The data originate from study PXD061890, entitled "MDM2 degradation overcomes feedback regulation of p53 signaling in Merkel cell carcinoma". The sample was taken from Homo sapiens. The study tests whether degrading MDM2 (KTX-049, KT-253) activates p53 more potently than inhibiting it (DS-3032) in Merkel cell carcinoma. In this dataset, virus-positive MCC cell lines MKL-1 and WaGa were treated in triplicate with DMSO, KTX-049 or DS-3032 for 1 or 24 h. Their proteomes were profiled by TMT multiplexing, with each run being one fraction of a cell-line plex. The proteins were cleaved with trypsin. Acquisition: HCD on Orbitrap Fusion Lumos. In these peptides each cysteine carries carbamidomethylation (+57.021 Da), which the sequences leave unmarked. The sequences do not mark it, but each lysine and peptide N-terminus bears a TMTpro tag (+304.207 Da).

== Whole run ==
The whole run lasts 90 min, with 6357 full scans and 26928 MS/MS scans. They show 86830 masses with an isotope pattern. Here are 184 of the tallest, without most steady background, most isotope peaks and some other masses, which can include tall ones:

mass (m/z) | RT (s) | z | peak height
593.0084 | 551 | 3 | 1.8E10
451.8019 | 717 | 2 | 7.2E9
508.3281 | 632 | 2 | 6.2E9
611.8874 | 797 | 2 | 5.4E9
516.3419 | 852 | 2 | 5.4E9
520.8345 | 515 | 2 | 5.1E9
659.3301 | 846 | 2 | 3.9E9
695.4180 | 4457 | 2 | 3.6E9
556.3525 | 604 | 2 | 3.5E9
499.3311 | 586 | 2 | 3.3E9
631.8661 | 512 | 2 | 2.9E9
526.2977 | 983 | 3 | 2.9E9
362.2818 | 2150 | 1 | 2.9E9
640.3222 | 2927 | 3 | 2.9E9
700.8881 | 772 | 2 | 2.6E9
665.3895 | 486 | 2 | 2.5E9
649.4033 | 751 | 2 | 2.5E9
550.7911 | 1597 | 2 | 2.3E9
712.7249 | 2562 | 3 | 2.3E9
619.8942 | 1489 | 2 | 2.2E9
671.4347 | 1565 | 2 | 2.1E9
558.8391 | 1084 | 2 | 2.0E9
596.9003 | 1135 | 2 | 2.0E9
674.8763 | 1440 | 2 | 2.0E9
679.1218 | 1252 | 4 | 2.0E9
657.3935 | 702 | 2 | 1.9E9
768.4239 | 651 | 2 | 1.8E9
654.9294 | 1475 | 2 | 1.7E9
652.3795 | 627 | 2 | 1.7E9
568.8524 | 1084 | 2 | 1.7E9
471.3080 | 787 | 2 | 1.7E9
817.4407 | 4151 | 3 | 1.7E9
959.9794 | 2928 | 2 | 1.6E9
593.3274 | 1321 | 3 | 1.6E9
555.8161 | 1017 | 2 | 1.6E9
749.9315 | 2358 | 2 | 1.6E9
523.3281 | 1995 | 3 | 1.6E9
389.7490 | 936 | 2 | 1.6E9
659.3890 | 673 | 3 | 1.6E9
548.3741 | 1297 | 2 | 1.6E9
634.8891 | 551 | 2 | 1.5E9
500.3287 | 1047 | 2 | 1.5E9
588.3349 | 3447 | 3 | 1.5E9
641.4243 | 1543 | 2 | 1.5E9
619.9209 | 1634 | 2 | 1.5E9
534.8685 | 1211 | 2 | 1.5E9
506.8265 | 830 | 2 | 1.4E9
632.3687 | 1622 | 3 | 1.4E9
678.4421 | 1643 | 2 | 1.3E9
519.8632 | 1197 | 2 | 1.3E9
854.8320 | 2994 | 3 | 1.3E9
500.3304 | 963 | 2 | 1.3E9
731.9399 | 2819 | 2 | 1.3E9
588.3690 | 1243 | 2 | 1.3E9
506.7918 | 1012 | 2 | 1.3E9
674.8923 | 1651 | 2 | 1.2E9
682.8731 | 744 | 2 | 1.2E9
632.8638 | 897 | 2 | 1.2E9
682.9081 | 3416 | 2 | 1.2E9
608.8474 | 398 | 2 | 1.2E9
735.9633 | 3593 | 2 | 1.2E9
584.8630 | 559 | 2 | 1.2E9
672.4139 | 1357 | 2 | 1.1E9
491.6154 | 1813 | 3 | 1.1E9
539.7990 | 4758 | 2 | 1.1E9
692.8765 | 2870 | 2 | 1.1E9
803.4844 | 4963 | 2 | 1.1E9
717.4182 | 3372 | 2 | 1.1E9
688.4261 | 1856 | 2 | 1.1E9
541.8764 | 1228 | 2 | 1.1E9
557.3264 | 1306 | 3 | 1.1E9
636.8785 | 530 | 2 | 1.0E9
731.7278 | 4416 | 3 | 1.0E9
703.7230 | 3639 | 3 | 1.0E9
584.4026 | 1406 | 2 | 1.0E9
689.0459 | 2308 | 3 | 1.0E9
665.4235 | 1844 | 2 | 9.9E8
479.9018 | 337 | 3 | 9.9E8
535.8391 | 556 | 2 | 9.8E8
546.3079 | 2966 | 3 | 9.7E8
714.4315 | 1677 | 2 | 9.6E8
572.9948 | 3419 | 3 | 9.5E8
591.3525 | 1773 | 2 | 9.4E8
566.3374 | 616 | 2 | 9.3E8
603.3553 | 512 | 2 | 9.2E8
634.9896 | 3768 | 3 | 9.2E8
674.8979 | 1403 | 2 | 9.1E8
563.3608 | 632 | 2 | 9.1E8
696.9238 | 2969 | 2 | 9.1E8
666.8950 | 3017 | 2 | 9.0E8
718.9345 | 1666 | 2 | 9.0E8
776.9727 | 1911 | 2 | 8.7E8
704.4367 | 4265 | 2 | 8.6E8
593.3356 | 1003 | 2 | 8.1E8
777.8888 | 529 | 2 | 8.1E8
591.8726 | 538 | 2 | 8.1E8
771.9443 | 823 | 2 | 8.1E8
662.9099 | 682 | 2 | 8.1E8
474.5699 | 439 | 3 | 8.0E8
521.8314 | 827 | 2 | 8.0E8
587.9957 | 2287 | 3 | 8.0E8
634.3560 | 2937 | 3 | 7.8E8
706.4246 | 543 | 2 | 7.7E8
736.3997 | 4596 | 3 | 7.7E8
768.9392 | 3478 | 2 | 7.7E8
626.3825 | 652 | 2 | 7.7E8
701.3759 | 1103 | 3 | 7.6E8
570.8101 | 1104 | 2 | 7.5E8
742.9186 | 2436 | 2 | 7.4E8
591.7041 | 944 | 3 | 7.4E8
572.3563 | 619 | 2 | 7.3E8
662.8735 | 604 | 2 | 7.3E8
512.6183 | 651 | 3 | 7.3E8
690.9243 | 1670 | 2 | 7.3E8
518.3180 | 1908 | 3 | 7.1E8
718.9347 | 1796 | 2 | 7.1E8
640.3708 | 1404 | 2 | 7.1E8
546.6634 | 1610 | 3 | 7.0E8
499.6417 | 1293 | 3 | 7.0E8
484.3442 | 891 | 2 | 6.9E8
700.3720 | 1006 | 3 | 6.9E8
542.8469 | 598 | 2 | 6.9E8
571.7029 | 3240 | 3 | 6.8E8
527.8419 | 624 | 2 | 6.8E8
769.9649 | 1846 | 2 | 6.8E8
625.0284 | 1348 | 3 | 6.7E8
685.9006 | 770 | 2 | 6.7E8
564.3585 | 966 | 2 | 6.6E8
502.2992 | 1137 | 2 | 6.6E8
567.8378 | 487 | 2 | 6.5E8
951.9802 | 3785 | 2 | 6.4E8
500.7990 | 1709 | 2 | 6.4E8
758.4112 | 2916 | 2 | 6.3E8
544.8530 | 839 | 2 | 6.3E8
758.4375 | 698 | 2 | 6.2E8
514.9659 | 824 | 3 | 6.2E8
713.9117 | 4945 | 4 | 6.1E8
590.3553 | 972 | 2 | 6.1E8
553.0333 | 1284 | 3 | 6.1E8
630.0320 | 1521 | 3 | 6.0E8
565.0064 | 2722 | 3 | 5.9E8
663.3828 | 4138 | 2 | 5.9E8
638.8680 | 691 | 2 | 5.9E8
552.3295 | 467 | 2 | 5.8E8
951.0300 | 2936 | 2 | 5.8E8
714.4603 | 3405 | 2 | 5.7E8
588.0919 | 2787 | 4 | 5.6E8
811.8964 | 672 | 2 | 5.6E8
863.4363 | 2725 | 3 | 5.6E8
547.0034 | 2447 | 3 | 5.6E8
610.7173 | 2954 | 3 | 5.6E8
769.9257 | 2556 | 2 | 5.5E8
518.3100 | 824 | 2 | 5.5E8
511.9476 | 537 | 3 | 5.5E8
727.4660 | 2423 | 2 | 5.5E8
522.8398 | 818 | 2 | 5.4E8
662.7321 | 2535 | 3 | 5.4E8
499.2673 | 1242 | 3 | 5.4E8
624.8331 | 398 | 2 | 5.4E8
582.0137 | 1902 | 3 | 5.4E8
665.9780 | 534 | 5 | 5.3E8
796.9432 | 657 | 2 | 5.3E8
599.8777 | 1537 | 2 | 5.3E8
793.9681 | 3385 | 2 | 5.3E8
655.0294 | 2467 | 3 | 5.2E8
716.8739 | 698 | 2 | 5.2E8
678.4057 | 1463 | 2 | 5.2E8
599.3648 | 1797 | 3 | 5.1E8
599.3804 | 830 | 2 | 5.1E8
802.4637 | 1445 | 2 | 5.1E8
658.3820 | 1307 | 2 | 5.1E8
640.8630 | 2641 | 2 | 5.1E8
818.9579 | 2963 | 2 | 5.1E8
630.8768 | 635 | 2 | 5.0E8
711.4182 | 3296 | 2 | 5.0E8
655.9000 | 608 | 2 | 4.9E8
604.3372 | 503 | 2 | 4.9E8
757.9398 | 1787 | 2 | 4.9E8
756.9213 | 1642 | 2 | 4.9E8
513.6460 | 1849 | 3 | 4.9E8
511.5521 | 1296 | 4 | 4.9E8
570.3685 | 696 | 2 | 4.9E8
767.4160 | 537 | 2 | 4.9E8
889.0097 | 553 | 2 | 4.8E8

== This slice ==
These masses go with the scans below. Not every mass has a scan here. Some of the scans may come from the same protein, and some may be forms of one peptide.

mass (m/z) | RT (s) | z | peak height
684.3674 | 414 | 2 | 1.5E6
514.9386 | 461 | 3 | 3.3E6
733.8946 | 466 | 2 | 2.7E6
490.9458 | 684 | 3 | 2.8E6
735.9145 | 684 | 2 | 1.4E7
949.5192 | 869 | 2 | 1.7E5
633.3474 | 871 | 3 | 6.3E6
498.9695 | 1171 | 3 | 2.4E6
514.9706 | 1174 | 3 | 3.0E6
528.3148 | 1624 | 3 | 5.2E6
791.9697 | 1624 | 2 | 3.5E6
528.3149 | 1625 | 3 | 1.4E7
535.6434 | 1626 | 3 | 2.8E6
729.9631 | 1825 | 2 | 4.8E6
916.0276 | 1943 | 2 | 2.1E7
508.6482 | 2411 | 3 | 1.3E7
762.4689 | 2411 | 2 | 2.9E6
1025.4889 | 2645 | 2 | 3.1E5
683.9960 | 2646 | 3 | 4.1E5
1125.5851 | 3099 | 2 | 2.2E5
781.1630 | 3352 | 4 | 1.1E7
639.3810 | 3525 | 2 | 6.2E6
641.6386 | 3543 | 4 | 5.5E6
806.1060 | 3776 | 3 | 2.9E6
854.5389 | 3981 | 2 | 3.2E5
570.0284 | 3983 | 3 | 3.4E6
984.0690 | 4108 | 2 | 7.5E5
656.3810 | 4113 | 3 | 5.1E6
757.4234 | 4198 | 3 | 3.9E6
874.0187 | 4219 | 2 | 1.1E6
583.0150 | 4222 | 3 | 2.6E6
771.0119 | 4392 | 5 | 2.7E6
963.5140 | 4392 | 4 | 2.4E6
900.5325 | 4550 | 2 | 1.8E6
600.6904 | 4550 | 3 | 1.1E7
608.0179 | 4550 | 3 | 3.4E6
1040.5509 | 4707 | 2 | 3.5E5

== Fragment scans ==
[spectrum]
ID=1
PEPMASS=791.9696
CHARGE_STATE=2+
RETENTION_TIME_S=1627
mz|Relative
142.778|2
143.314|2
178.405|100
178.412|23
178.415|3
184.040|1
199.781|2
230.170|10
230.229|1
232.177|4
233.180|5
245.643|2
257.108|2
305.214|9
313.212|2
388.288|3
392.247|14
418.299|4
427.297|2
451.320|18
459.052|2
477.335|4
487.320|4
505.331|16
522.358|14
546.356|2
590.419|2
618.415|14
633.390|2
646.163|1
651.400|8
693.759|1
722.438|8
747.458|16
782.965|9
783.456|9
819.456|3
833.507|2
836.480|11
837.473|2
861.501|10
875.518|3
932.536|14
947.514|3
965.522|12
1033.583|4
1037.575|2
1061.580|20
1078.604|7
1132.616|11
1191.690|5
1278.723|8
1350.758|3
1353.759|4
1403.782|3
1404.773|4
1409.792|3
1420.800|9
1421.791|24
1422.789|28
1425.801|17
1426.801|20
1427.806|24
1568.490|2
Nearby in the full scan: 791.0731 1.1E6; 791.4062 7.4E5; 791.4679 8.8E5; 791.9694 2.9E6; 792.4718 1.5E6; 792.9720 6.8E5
Peptide call: SLLENAEAK, probability 99%
Fragment ions: y1 (451.320) | y2 (522.358) | y3 (651.400) | y4 (722.438) | y5 (836.480) | y6 (965.522) | y7 (1078.604) | y8 (1191.690) | b1 (392.247) | b2 (505.331) | b3 (618.415) | b4 (747.458) | b5 (861.501) | b6 (932.536) | b7 (1061.580) | b8 (1132.616) | y3-H2O (633.390) | y5-NH3 (819.456) | y6-H2O (947.514) | b2-H2O (487.320) | a2 (477.335) | a3 (590.419) | a5 (833.507) | a7 (1033.583) | precursor-H2O++ (782.965) | precursor-NH3++ (783.456) | cleaved tag (305.214)

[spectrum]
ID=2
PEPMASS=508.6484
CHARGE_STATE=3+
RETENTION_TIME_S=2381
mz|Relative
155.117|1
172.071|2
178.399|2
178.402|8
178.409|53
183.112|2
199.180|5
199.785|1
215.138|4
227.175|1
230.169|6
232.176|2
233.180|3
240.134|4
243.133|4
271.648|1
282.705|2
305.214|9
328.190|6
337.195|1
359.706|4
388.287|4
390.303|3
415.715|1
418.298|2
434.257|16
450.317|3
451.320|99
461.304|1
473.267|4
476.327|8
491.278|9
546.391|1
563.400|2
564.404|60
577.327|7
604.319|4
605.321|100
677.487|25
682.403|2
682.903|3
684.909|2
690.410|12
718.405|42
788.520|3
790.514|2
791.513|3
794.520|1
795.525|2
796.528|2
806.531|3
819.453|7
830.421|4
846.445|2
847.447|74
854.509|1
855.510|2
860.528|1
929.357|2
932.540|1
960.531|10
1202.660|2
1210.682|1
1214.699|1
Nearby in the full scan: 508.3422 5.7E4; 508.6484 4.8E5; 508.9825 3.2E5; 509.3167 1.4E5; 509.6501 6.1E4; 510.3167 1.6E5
Peptide call: EGNLELLK, probability 99%
Fragment ions: y1 (451.320) | y2 (564.404) | y2++ (282.705) | y3 (677.487) | y4 (806.531) | b1 (434.257) | b2 (491.278) | b3 (605.321) | b4 (718.405) | b5 (847.447) | b6 (960.531) | y2-H2O (546.391) | y4-H2O (788.520) | b2-H2O (473.267) | b5-NH3 (830.421) | a3 (577.327) | a4 (690.410) | a5 (819.453) | a6 (932.540) | internal-GN (172.071) | internal-LL-CO (199.180) | internal-LE-CO (215.138) | internal-LL (227.175) | internal-LE (243.133) | cleaved tag (305.214)

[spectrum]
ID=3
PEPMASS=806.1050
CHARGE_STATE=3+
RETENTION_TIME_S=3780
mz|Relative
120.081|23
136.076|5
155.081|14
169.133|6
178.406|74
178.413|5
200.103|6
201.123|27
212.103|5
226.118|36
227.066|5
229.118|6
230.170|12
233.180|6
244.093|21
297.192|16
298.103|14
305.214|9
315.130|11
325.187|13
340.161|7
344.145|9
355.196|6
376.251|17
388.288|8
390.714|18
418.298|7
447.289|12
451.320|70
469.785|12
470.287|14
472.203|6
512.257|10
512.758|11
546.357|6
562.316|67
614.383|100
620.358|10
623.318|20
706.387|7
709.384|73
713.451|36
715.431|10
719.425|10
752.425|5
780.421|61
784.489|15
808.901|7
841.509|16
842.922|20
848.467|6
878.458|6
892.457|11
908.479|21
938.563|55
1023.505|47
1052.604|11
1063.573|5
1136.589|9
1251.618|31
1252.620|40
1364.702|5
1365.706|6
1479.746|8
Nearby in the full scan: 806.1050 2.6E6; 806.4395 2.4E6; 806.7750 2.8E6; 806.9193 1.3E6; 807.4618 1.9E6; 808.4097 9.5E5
Peptide call: AADFAQDIDINPGAVYK, probability 99%
Fragment ions: y1 (451.320) | y2 (614.383) | y3 (713.451) | y4 (784.489) | y5 (841.509) | y6 (938.563) | y6++ (469.785) | y7 (1052.604) | b1 (376.251) | b2 (447.289) | b3 (562.316) | b4 (709.384) | b5 (780.421) | b6 (908.479) | b7 (1023.505) | b8 (1136.589) | b9 (1251.618) | b10 (1364.702) | a5 (752.425) | internal-PG (155.081) | internal-AQ (200.103) | internal-DI-CO (201.123) | internal-NP (212.103) | internal-PGA (226.118) | internal-DI (229.118) | internal-QD (244.093) | internal-AQD (315.130) | internal-INP (325.187) | internal-NPGA (340.161) | internal-DID (344.145) | internal-QDID (472.203) | F immonium (120.081) | Y immonium (136.076) | cleaved tag (305.214) | y6++ 13C (470.287) | b9 13C (1252.620) | b10 13C (1365.706)

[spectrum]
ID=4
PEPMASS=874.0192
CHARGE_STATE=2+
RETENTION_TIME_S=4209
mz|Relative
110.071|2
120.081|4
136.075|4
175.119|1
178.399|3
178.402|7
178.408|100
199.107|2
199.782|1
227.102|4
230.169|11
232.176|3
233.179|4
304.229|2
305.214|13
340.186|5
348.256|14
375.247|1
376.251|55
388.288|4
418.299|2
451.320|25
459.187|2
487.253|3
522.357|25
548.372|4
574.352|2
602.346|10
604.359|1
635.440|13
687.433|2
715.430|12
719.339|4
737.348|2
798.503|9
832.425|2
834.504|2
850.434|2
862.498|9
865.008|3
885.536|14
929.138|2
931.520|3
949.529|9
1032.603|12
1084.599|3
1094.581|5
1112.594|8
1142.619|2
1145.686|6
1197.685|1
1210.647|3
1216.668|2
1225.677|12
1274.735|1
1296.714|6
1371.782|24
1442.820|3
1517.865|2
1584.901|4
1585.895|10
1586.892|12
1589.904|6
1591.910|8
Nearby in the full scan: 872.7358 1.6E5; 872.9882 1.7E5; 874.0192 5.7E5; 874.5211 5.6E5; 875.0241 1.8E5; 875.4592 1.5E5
Peptide call: APELFSYIAK, probability 99%
Fragment ions: y1 (451.320) | y2 (522.357) | y3 (635.440) | y4 (798.503) | y5 (885.536) | y6 (1032.603) | y7 (1145.686) | y8 (1274.735) | y9 (1371.782) | b1 (376.251) | b3 (602.346) | b4 (715.430) | b5 (862.498) | b6 (949.529) | b7 (1112.594) | b8 (1225.677) | b9 (1296.714) | b6-H2O (931.520) | b7-H2O (1094.581) | a1 (348.256) | a3 (574.352) | a4 (687.433) | a5 (834.504) | a7 (1084.599) | a8 (1197.685) | precursor-H2O++ (865.008) | internal-PE-CO (199.107) | internal-PE (227.102) | internal-PEL (340.186) | internal-PELF (487.253) | internal-PELFSY (737.348) | F immonium (120.081) | Y immonium (136.075) | cleaved tag (305.214)

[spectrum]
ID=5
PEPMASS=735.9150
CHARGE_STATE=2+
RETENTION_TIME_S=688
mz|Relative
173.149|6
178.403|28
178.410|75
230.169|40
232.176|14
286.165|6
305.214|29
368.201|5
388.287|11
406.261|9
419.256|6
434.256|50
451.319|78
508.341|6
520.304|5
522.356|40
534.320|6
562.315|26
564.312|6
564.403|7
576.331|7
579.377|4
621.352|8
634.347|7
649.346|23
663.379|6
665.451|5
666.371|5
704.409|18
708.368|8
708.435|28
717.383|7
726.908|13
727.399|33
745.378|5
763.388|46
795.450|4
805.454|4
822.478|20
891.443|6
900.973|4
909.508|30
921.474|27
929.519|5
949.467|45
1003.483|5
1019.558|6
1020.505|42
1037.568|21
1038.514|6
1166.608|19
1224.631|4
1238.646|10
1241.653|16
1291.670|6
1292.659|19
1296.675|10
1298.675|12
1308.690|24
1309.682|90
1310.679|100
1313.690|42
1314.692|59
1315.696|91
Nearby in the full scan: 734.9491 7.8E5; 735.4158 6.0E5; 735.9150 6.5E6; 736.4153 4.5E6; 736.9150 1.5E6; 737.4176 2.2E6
Peptide call: EQSNWAK, probability 99%
Fragment ions: y1 (451.319) | y2 (522.356) | y3 (708.435) | y4 (822.478) | y5 (909.508) | y6 (1037.568) | b1 (434.256) | b2 (562.315) | b3 (649.346) | b4 (763.388) | b5 (949.467) | b6 (1020.505) | y4-NH3 (805.454) | y6-H2O (1019.558) | b4-H2O (745.378) | b6-NH3 (1003.483) | a1 (406.261) | a2 (534.320) | a3 (621.352) | a5 (921.474) | precursor-H2O++ (726.908) | precursor-NH3++ (727.399) | cleaved tag (305.214)

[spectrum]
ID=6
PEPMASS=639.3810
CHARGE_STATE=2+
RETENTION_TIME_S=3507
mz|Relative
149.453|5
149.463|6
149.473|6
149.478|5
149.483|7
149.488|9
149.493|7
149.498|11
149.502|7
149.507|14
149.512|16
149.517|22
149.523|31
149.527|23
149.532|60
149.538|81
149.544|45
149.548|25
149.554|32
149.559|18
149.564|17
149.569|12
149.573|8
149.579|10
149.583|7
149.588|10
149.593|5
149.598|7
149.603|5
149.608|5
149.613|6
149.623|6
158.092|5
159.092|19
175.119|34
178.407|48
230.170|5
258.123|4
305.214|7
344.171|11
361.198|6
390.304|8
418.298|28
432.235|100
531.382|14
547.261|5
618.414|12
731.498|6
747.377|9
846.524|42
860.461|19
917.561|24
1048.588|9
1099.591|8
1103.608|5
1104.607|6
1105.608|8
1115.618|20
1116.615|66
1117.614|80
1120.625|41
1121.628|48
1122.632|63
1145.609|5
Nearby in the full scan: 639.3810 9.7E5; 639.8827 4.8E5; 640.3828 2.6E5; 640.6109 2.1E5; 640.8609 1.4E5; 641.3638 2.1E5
Peptide call: IISLDAWR, probability 99%
Fragment ions: y1 (175.119) | y2 (361.198) | y3 (432.235) | y4 (547.261) | y6 (747.377) | y7 (860.461) | b1 (418.298) | b2 (531.382) | b3 (618.414) | b4 (731.498) | b5 (846.524) | b6 (917.561) | y1-NH3 (158.092) | y2-NH3 (344.171) | a1 (390.304) | W immonium (159.092) | cleaved tag (305.214)

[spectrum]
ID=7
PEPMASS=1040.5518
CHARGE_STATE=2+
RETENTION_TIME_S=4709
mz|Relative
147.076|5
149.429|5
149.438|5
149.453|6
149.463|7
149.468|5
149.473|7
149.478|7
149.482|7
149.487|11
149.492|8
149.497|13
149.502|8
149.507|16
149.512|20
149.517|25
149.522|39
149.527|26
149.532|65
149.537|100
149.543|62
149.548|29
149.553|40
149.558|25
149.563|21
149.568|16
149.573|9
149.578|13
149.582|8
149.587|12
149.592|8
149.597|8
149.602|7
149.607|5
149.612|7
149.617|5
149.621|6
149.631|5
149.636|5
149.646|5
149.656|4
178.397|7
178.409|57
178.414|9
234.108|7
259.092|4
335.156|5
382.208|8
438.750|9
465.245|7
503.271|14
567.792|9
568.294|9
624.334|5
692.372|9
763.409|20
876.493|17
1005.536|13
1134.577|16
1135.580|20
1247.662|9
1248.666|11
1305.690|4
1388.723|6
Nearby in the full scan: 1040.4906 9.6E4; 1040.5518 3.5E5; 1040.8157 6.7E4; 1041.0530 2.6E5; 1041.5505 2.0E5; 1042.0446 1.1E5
Peptide call: CLNALEELGTLQVTSQ, probability 90%
Fragment ions: y1 (147.076) | y2 (234.108) | y3 (335.156) | y13 (1388.723) | b1 (465.245) | b3 (692.372) | b4 (763.409) | b5 (876.493) | b6 (1005.536) | b7 (1134.577) | b8 (1247.662) | b7 13C (1135.580) | b8 13C (1248.666)

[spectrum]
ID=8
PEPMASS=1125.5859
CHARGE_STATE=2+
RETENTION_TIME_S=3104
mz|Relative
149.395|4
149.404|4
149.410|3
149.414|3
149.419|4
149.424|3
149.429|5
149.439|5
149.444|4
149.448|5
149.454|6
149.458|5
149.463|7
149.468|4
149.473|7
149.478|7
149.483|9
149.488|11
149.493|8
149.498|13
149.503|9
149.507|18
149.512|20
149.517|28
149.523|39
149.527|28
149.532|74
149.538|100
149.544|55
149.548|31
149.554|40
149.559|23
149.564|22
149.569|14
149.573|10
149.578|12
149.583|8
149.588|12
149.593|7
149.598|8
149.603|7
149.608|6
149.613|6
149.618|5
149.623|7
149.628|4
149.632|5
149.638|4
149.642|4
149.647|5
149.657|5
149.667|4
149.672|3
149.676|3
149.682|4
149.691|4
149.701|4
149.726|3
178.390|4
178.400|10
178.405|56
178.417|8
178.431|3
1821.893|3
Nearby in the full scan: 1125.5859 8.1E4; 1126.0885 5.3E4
Peptide call: YM[Oxidation]APEVLDDSINMK, probability 35% / YMAPEVLDDSINM[Oxidation]K, probability 25%
Positional isomers that this scan does not fully resolve.
Fragment ions (top candidate): nothing assigned

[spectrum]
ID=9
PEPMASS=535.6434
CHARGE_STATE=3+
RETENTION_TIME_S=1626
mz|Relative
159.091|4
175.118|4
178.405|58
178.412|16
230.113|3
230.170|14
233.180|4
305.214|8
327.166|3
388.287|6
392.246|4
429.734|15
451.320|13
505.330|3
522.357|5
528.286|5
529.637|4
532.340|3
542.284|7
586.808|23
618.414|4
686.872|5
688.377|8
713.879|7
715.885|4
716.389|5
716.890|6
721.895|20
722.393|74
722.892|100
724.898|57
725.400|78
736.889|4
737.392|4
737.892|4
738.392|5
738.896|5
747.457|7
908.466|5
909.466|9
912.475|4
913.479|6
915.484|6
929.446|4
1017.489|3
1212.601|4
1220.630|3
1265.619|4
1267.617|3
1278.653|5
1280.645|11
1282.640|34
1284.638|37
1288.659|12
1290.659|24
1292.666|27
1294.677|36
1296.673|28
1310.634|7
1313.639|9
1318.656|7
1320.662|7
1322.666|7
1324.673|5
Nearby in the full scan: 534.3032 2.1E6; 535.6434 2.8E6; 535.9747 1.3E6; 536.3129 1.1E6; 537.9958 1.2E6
Peptide call: SLLENAEAK + a sodium ion in place of a proton (+21.982 Da) (site open), probability 40%
Fragment ions: y1 (451.320) | y2 (522.357) | y5++ (429.734) | b1 (392.246) | b2 (505.330) | b3 (618.414) | b4 (747.457) | y7-NH3++ (542.284) | precursor-H2O+++ (529.637) | cleaved tag (305.214)

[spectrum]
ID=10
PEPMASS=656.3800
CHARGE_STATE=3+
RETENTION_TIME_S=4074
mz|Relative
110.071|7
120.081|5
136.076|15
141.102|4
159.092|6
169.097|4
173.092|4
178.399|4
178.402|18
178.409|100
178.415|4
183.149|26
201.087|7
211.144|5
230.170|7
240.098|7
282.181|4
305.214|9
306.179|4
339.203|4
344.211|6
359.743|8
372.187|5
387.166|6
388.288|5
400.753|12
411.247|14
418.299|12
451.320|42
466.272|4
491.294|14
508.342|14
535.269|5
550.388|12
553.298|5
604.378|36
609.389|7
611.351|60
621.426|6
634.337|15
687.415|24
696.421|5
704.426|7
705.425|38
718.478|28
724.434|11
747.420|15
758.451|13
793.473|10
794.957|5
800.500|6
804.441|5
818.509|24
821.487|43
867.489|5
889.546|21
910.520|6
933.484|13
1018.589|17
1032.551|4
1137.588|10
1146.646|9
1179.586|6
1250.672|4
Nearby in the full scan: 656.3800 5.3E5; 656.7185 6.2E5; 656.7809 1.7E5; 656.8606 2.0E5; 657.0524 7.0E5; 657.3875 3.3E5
Peptide call: WLTLAEQPICK, probability 99%
Fragment ions: y1 (451.320) | y2 (611.351) | y2++ (306.179) | y3 (724.434) | y4 (821.487) | y4++ (411.247) | b1 (491.294) | b2 (604.378) | b3 (705.425) | b4 (818.509) | b5 (889.546) | b6 (1018.589) | b7 (1146.646) | b3-H2O (687.415) | b4-H2O (800.500) | internal-AE-CO (173.092) | internal-PI-CO (183.149) | internal-AE (201.087) | internal-PI (211.144) | internal-QPI (339.203) | W immonium (159.092) | cleaved tag (305.214)

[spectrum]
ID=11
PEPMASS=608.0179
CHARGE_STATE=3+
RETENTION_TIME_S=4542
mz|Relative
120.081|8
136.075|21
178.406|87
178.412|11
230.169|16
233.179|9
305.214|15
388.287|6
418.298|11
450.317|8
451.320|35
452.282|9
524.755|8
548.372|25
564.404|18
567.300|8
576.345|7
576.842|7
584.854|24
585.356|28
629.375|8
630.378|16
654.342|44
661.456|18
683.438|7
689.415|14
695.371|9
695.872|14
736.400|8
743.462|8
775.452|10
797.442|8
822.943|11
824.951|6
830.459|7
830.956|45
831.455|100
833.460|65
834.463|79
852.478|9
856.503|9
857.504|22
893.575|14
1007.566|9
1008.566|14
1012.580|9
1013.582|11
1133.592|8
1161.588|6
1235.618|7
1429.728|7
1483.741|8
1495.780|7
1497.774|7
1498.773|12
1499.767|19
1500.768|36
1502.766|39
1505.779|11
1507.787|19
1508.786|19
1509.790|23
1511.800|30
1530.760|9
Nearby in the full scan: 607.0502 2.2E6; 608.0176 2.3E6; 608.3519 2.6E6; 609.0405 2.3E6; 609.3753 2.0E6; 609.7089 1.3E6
Peptide call: none found

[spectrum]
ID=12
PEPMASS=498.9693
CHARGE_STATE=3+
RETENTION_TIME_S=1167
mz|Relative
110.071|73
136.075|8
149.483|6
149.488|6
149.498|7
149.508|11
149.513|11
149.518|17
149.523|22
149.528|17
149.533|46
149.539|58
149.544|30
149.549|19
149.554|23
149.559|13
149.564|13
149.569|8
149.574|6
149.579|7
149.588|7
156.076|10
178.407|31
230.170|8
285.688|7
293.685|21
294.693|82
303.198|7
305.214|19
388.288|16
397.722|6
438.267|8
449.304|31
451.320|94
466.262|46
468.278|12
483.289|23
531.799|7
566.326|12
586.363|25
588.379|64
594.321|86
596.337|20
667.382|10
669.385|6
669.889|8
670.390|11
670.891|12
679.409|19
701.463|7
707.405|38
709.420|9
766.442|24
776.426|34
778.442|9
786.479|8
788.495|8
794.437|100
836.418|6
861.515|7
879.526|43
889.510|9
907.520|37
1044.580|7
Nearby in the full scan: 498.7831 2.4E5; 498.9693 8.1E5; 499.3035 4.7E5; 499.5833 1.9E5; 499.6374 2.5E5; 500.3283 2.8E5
Peptide call: LFNDIHK, probability 80%
Fragment ions: y1 (451.320) | y2 (588.379) | y2++ (294.693) | y3 (701.463) | b3 (679.409) | b4 (794.437) | b5 (907.520) | b6 (1044.580) | b4-H2O (776.426) | b5-H2O (889.510) | a4 (766.442) | a5 (879.526) | H immonium (110.071) | cleaved tag (305.214)

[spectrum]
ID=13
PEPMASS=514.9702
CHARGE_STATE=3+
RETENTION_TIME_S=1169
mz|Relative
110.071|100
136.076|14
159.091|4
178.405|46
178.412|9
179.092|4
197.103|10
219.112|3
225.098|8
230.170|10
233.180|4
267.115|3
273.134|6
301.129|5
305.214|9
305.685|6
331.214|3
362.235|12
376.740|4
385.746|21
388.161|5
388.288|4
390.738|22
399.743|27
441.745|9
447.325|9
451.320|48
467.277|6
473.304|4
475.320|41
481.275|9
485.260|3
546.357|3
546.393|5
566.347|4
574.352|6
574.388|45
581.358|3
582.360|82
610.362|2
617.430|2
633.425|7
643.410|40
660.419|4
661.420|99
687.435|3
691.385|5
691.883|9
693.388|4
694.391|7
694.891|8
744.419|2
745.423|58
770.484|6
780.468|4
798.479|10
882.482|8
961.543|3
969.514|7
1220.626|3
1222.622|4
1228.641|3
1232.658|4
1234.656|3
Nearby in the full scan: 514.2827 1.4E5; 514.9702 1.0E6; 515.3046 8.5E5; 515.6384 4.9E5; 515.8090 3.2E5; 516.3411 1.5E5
Peptide call: GIVSHYMK, probability 99%
Fragment ions: y1 (451.320) | y2 (582.360) | y3 (745.423) | y4 (882.482) | y4++ (441.745) | y5 (969.514) | y5++ (485.260) | b1 (362.235) | b2 (475.320) | b3 (574.388) | b4 (661.420) | b5 (798.479) | b5++ (399.743) | b6 (961.543) | b6++ (481.275) | b4-H2O (643.410) | b5-H2O (780.468) | b5-H2O++ (390.738) | a2 (447.325) | a3 (546.393) | a4 (633.425) | a5 (770.484) | internal-SH-CO (197.103) | internal-SH (225.098) | internal-HY-CO (273.134) | internal-HY (301.129) | internal-SHY (388.161) | H immonium (110.071) | Y immonium (136.076) | cleaved tag (305.214)

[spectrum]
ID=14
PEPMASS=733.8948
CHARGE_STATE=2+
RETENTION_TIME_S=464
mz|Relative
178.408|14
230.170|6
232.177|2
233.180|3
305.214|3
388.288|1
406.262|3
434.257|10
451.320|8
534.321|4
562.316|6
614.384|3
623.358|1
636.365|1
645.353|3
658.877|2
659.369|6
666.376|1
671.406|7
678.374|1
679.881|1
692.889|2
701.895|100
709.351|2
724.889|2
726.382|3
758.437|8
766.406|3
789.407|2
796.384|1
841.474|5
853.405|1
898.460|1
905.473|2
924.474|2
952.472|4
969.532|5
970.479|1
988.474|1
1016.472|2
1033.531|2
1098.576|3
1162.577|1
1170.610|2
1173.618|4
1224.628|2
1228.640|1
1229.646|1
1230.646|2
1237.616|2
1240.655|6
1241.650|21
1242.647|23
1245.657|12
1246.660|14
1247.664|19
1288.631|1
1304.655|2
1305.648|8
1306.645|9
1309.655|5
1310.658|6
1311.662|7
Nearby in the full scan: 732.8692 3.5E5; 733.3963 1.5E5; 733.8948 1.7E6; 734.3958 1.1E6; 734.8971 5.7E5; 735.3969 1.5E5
Peptide call: EQM[Oxidation]SGYK, probability 99%
Fragment ions: y1 (451.320) | y2 (614.384) | y3 (671.406) | y4 (758.437) | y5 (905.473) | y6 (1033.531) | b1 (434.257) | b2 (562.316) | b3 (709.351) | b4 (796.384) | b5 (853.405) | b6 (1016.472) | y5-CH4SO (841.474) | y6-CH4SO (969.532) | b3-CH4SO (645.353) | b5-CH4SO (789.407) | b6-CH4SO (952.472) | a1 (406.262) | a2 (534.321) | a6 (988.474) | precursor-CH4SO++ (701.895) | precursor-H2O++ (724.889) | cleaved tag (305.214)

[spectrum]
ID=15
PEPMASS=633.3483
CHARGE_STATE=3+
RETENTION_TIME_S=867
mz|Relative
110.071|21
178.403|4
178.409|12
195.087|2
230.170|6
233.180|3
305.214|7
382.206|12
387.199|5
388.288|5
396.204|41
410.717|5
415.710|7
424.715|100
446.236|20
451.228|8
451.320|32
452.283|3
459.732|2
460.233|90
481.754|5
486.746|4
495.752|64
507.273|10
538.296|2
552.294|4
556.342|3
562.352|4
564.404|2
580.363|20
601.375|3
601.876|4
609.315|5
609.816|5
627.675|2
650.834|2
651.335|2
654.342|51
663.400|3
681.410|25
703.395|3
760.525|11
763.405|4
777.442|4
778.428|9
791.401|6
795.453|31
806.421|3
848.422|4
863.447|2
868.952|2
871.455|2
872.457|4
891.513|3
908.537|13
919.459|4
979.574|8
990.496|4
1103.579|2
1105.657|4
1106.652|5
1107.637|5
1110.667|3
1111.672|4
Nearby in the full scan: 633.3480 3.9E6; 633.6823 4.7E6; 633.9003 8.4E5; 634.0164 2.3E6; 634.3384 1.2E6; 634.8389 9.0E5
Peptide call: FSDHGAALNTEK, probability 99%
Fragment ions: y1 (451.320) | y2 (580.363) | y3 (681.410) | y4 (795.453) | y5 (908.537) | y6 (979.574) | y8 (1107.637) | b1 (452.283) | b3 (654.342) | b4 (791.401) | b4++ (396.204) | b5 (848.422) | b5++ (424.715) | b6 (919.459) | b6++ (460.233) | b7 (990.496) | b7++ (495.752) | b8 (1103.579) | b8++ (552.294) | b9++ (609.315) | y2-H2O (562.352) | y3-H2O (663.400) | y4-H2O (777.442) | y4-NH3 (778.428) | y5-NH3 (891.513) | b4-H2O++ (387.199) | b5-H2O++ (415.710) | b6-H2O++ (451.228) | b7-H2O++ (486.746) | b10-H2O++ (650.834) | a4 (763.405) | precursor-NH3+++ (627.675) | internal-HG (195.087) | H immonium (110.071) | cleaved tag (305.214) | b9++ 13C (609.816) | b10-H2O++ 13C (651.335)

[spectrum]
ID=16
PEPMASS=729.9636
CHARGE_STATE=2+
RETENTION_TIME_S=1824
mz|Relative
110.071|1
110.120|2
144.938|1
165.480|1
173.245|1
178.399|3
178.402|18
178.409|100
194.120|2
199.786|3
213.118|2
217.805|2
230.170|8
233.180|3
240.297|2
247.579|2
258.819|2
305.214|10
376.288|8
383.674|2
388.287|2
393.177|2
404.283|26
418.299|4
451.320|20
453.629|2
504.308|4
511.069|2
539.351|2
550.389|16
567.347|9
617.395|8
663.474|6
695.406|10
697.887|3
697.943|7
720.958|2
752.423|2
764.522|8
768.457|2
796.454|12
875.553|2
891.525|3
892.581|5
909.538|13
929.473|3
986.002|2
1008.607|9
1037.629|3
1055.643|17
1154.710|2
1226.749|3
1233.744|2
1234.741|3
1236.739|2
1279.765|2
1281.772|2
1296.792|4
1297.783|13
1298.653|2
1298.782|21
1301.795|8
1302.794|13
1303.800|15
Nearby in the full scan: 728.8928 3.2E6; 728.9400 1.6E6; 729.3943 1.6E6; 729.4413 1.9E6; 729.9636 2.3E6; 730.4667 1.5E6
Peptide call: VYQTIVK, probability 99%
Fragment ions: y1 (451.320) | y2 (550.389) | y3 (663.474) | y4 (764.522) | y5 (892.581) | y6 (1055.643) | b1 (404.283) | b2 (567.347) | b3 (695.406) | b4 (796.454) | b5 (909.538) | b6 (1008.607) | y5-NH3 (875.553) | y6-H2O (1037.629) | b5-H2O (891.525) | a1 (376.288) | a2 (539.351) | a4 (768.457) | precursor-H2O++ (720.958) | internal-YQT (393.177) | cleaved tag (305.214)

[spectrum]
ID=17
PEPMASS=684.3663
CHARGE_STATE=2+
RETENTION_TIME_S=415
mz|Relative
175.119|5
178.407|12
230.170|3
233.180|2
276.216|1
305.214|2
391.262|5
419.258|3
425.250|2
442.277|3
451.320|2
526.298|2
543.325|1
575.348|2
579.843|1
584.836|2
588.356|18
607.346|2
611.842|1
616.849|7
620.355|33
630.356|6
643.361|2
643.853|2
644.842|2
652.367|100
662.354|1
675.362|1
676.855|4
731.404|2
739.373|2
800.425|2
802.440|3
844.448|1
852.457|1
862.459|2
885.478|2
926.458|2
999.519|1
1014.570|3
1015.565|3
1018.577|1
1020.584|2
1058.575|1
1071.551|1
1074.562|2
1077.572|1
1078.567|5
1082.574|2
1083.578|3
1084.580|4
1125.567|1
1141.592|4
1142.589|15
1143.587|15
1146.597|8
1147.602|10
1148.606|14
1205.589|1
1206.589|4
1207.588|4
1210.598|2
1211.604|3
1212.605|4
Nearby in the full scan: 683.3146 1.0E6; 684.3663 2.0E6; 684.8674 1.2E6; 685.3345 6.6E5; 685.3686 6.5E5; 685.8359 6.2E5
Peptide call: NM[Oxidation]ATSTPVAR, probability 90%
Fragment ions: y1 (175.119) | y4 (442.277) | y5 (543.325) | y6 (630.356) | y7 (731.404) | y8 (802.440) | b1 (419.258) | b6 (926.458) | y4-NH3 (425.250) | y5-NH3 (526.298) | y9-CH4SO (885.478) | b6-CH4SO (862.459) | b8-CH4SO (1058.575) | a1 (391.262) | precursor-CH4SO++ (652.367) | precursor-H2O++ (675.362) | cleaved tag (305.214)

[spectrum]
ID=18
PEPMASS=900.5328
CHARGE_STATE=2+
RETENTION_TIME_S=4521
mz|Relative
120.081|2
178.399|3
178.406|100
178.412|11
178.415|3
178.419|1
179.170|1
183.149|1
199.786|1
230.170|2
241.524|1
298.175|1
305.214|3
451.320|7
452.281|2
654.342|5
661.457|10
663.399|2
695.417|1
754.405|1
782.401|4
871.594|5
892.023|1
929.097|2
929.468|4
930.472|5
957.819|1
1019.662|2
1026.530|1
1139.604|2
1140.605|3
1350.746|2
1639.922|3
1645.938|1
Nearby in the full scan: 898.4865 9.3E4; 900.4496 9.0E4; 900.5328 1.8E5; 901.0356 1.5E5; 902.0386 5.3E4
Peptide call: FSDQFPLPLK, probability 99%
Fragment ions: y1 (451.320) | y3 (661.457) | y5 (871.594) | b1 (452.281) | b3 (654.342) | b4 (782.401) | b5 (929.468) | b6 (1026.530) | b7 (1139.604) | a4 (754.405) | precursor-NH3++ (892.023) | F immonium (120.081) | cleaved tag (305.214)

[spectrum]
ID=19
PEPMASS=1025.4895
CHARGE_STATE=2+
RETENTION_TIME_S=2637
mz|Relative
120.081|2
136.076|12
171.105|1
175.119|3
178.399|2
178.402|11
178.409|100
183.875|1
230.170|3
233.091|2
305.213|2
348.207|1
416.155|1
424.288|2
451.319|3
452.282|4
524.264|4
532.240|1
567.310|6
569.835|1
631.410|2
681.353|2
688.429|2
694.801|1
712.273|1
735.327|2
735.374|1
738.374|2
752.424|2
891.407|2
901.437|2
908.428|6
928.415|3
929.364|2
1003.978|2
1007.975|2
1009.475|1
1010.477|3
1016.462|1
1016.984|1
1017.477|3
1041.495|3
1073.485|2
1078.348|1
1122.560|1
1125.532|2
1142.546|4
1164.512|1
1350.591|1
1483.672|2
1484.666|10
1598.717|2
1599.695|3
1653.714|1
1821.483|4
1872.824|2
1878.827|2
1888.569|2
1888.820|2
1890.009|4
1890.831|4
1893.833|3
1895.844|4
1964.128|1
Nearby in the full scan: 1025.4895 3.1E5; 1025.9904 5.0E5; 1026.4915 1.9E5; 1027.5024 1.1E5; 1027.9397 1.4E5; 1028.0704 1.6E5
Peptide call: FDSNCITPGTEFMAR, probability 99%
Fragment ions: y1 (175.119) | y4 (524.264) | y8 (908.428) | y9 (1009.475) | y10 (1122.560) | y13 (1483.672) | b1 (452.282) | b2 (567.310) | b5 (928.415) | b6 (1041.495) | b7 (1142.546) | y8-NH3 (891.407) | a1 (424.288) | F immonium (120.081) | cleaved tag (305.213)

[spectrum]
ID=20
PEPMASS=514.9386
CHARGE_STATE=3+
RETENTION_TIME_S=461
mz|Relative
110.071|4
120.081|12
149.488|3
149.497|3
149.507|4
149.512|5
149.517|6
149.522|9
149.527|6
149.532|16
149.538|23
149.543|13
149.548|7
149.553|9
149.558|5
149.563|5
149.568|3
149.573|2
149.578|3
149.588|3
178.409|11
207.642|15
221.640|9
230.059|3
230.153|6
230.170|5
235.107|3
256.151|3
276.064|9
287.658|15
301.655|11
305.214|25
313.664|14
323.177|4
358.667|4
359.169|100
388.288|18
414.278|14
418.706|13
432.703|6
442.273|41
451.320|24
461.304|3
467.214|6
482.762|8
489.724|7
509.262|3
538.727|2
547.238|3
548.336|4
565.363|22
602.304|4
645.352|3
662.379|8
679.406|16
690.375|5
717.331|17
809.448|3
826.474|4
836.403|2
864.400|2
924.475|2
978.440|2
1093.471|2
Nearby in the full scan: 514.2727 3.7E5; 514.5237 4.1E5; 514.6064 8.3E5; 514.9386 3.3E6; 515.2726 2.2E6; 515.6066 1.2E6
Peptide call: HCDFNNK, probability 99%
Fragment ions: y1 (451.320) | y2 (565.363) | y3 (679.406) | y4 (826.474) | b1 (442.273) | b1++ (221.640) | b2 (602.304) | b2++ (301.655) | b3 (717.331) | b3++ (359.169) | b4 (864.400) | b4++ (432.703) | b5 (978.440) | b5++ (489.724) | y2-NH3 (548.336) | y3-NH3 (662.379) | y4-NH3 (809.448) | y5-NH3 (924.475) | a1 (414.278) | a4 (836.403) | precursor-NH3+++ (509.262) | internal-CD (276.064) | H immonium (110.071) | F immonium (120.081) | cleaved tag (305.214)

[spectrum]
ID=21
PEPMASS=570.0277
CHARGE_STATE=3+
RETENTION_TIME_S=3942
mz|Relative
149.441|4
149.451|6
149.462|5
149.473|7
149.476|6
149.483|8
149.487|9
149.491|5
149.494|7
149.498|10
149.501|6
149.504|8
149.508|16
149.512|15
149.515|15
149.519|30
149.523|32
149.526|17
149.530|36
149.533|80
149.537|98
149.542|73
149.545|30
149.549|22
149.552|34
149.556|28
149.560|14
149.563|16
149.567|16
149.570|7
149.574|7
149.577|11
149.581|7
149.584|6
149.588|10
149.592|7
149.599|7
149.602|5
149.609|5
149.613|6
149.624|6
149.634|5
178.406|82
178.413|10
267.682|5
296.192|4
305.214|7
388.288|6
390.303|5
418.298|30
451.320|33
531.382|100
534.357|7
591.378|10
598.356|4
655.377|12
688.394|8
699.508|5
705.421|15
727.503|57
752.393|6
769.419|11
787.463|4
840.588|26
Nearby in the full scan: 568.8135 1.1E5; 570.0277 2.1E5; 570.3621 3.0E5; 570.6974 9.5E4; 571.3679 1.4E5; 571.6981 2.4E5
Peptide call: LIPVLVNGM[Oxidation]K, probability 99%
Fragment ions: y1 (451.320) | y2 (598.356) | y3 (655.377) | y4 (769.419) | b1 (418.298) | b2 (531.382) | b4 (727.503) | b5 (840.588) | y2-CH4SO (534.357) | y3-CH4SO (591.378) | y4-CH4SO (705.421) | y4-NH3 (752.393) | a1 (390.303) | a4 (699.508) | cleaved tag (305.214)

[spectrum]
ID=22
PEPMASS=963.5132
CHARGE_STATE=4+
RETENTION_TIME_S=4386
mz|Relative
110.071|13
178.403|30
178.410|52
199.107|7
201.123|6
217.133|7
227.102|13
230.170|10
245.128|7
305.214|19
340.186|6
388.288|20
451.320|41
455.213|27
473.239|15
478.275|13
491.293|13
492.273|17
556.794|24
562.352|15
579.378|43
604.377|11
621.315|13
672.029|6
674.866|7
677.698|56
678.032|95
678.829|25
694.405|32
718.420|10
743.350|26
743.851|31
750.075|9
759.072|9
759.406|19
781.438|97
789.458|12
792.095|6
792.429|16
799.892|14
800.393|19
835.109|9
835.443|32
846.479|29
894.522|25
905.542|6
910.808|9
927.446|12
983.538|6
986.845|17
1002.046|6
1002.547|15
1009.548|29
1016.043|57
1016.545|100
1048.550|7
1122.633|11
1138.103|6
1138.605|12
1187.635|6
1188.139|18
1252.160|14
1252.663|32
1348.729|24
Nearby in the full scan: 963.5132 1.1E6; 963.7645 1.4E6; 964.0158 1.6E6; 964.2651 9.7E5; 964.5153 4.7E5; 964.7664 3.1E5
Peptide call: WINAGHEEDELKPFVEPELDISDQK, probability 99%
Fragment ions: y1 (451.320) | y2 (579.378) | y3 (694.405) | y4 (781.438) | y5 (894.522) | y6 (1009.548) | y7 (1122.633) | y9 (1348.729) | y9++ (674.866) | b1 (491.293) | b2 (604.377) | b3 (718.420) | b4 (789.458) | b5 (846.479) | b6 (983.538) | b6++ (492.273) | b7++ (556.794) | b8++ (621.315) | b9++ (678.829) | b10++ (743.350) | b11++ (799.892) | b12++ (1016.043) | b12+++ (677.698) | b14++ (1138.103) | b14+++ (759.072) | b15++ (1187.635) | b15+++ (792.095) | b16++ (1252.160) | b16+++ (835.109) | y2-NH3 (562.352) | internal-EP-CO (199.107) | internal-IS (201.123) | internal-PF-CO (217.133) | internal-EP (227.102) | internal-PF (245.128) | internal-PEL (340.186) | internal-VEPE (455.213) | internal-PFVE (473.239) | H immonium (110.071) | cleaved tag (305.214) | b12+++ 13C (678.032) | b10++ 13C (743.851) | b14+++ 13C (759.406) | b15+++ 13C (792.429) | b11++ 13C (800.393) | b12++ 13C (1016.545) | b14++ 13C (1138.605) | b16++ 13C (1252.663)

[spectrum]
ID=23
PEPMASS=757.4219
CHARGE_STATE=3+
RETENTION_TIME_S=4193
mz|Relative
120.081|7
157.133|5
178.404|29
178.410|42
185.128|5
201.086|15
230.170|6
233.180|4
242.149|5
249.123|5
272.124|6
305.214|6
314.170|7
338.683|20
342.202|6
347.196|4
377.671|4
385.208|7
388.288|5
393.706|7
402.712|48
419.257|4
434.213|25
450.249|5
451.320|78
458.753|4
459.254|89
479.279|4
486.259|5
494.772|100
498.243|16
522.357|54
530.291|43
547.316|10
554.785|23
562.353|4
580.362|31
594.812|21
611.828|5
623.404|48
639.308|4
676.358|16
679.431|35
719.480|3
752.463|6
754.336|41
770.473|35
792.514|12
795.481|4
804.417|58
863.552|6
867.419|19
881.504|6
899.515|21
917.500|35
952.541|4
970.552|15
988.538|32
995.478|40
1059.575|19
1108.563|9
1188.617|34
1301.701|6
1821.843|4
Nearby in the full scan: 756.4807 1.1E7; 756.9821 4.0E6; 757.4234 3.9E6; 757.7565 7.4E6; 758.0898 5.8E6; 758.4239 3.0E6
Peptide call: SSCDLQILDAAIVEK, probability 99%
Fragment ions: y1 (451.320) | y2 (580.362) | y3 (679.431) | y4 (792.514) | y5 (863.552) | b2 (479.279) | b3 (639.308) | b4 (754.336) | b5 (867.419) | b6 (995.478) | b7 (1108.563) | y2-H2O (562.353) | internal-ILD (342.202) | cleaved tag (305.214)
Apparently also in the isolation window: NQEQLAAELAEFTAK, charge 3, m/z 757.75; its peaks: y2 (522.357) | b2 (547.316) | y3 (623.404) | b3 (676.358) | y4 (770.473) | b4 (804.417) | y5 (899.515) | b5 (917.500) | y6 (970.552) | b6 (988.538) | b7 (1059.575) | b8 (1188.617) | b9 (1301.701)

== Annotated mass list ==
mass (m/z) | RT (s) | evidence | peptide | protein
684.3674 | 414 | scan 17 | NM[Oxidation]ATSTPVAR | ZNF462
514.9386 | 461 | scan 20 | HCDFNNK | ZNF462
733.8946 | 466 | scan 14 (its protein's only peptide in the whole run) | EQM[Oxidation]SGYK | TAOK1 (or a close relative) (rests on one peptide)
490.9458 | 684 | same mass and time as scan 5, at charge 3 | EQSNWAK | XRN1
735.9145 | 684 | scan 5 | EQSNWAK | XRN1
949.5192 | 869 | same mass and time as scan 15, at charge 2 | FSDHGAALNTEK | ZNF462
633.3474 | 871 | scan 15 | FSDHGAALNTEK | ZNF462
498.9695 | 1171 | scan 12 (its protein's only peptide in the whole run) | LFNDIHK (uncertain) | CCN1, if the peptide is right (rests on one peptide)
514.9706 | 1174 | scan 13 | GIVSHYMK | ZNF462
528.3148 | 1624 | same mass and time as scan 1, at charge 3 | SLLENAEAK | ZNF462
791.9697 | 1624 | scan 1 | SLLENAEAK | ZNF462
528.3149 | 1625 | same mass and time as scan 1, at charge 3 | SLLENAEAK | ZNF462
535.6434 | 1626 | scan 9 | SLLENAEAK with a sodium ion in place of a proton (+21.982 Da); the site is not settled (only a guess) | ZNF462, if the peptide is right
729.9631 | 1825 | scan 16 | VYQTIVK | XRN1
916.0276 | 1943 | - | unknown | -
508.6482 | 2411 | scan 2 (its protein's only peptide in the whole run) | EGNLELLK | MRPS35 (rests on one peptide)
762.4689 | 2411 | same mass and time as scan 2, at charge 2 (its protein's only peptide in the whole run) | EGNLELLK | MRPS35 (rests on one peptide)
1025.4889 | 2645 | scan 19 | FDSNCITPGTEFMAR | XRN1
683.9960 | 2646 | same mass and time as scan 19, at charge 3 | FDSNCITPGTEFMAR | XRN1
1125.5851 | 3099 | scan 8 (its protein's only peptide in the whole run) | YM[Oxidation]APEVLDDSINMK (only a guess) | TGFBR1, if the peptide is right (rests on one peptide)
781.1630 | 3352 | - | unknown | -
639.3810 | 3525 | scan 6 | IISLDAWR | XRN1
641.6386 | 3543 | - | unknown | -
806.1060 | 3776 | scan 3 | AADFAQDIDINPGAVYK | ZNF462
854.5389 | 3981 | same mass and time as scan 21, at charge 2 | LIPVLVNGM[Oxidation]K | TNPO1
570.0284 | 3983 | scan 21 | LIPVLVNGM[Oxidation]K | TNPO1
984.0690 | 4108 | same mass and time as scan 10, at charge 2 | WLTLAEQPICK | TNPO1 (or a close relative)
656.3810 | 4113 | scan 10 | WLTLAEQPICK | TNPO1 (or a close relative)
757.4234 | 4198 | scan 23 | SSCDLQILDAAIVEK | XRN1
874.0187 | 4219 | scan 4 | APELFSYIAK | XRN1
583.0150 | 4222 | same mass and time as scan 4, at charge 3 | APELFSYIAK | XRN1
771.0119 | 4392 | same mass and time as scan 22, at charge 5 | WINAGHEEDELKPFVEPELDISDQK | MARK3
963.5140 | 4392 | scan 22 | WINAGHEEDELKPFVEPELDISDQK | MARK3
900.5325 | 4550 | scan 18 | FSDQFPLPLK | TNPO1
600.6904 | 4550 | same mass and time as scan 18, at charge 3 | FSDQFPLPLK | TNPO1
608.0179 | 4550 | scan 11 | unknown | -
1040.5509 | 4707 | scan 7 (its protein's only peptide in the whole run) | CLNALEELGTLQVTSQ | HDGFL2 (rests on one peptide)

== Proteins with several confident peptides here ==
- Scans 1, 3, 13, 15, 17 and 20: 6 peptides of Zinc finger protein 462 (ZNF462, Q96JM2). These scans cover residues 847-853, 987-996, 1500-1516, 1781-1788, 2401-2412 and 2496-2504 of its 2506 residues. Scan 9 may belong here too.
- Scans 4, 5, 6, 16, 19 and 23: 6 peptides of 5'-3' exoribonuclease 1 (XRN1, Q8IZH2). These scans cover residues 128-142, 631-638, 766-772, 828-834, 994-1003 and 1045-1059 of its 1706 residues.
- Scans 10, 18 and 21: 3 peptides of Transportin-1 (TNPO1, Q92973). These scans cover residues 288-298, 308-317 and 880-889 of its 898 residues. 1 of the peptides could also come from a close relative.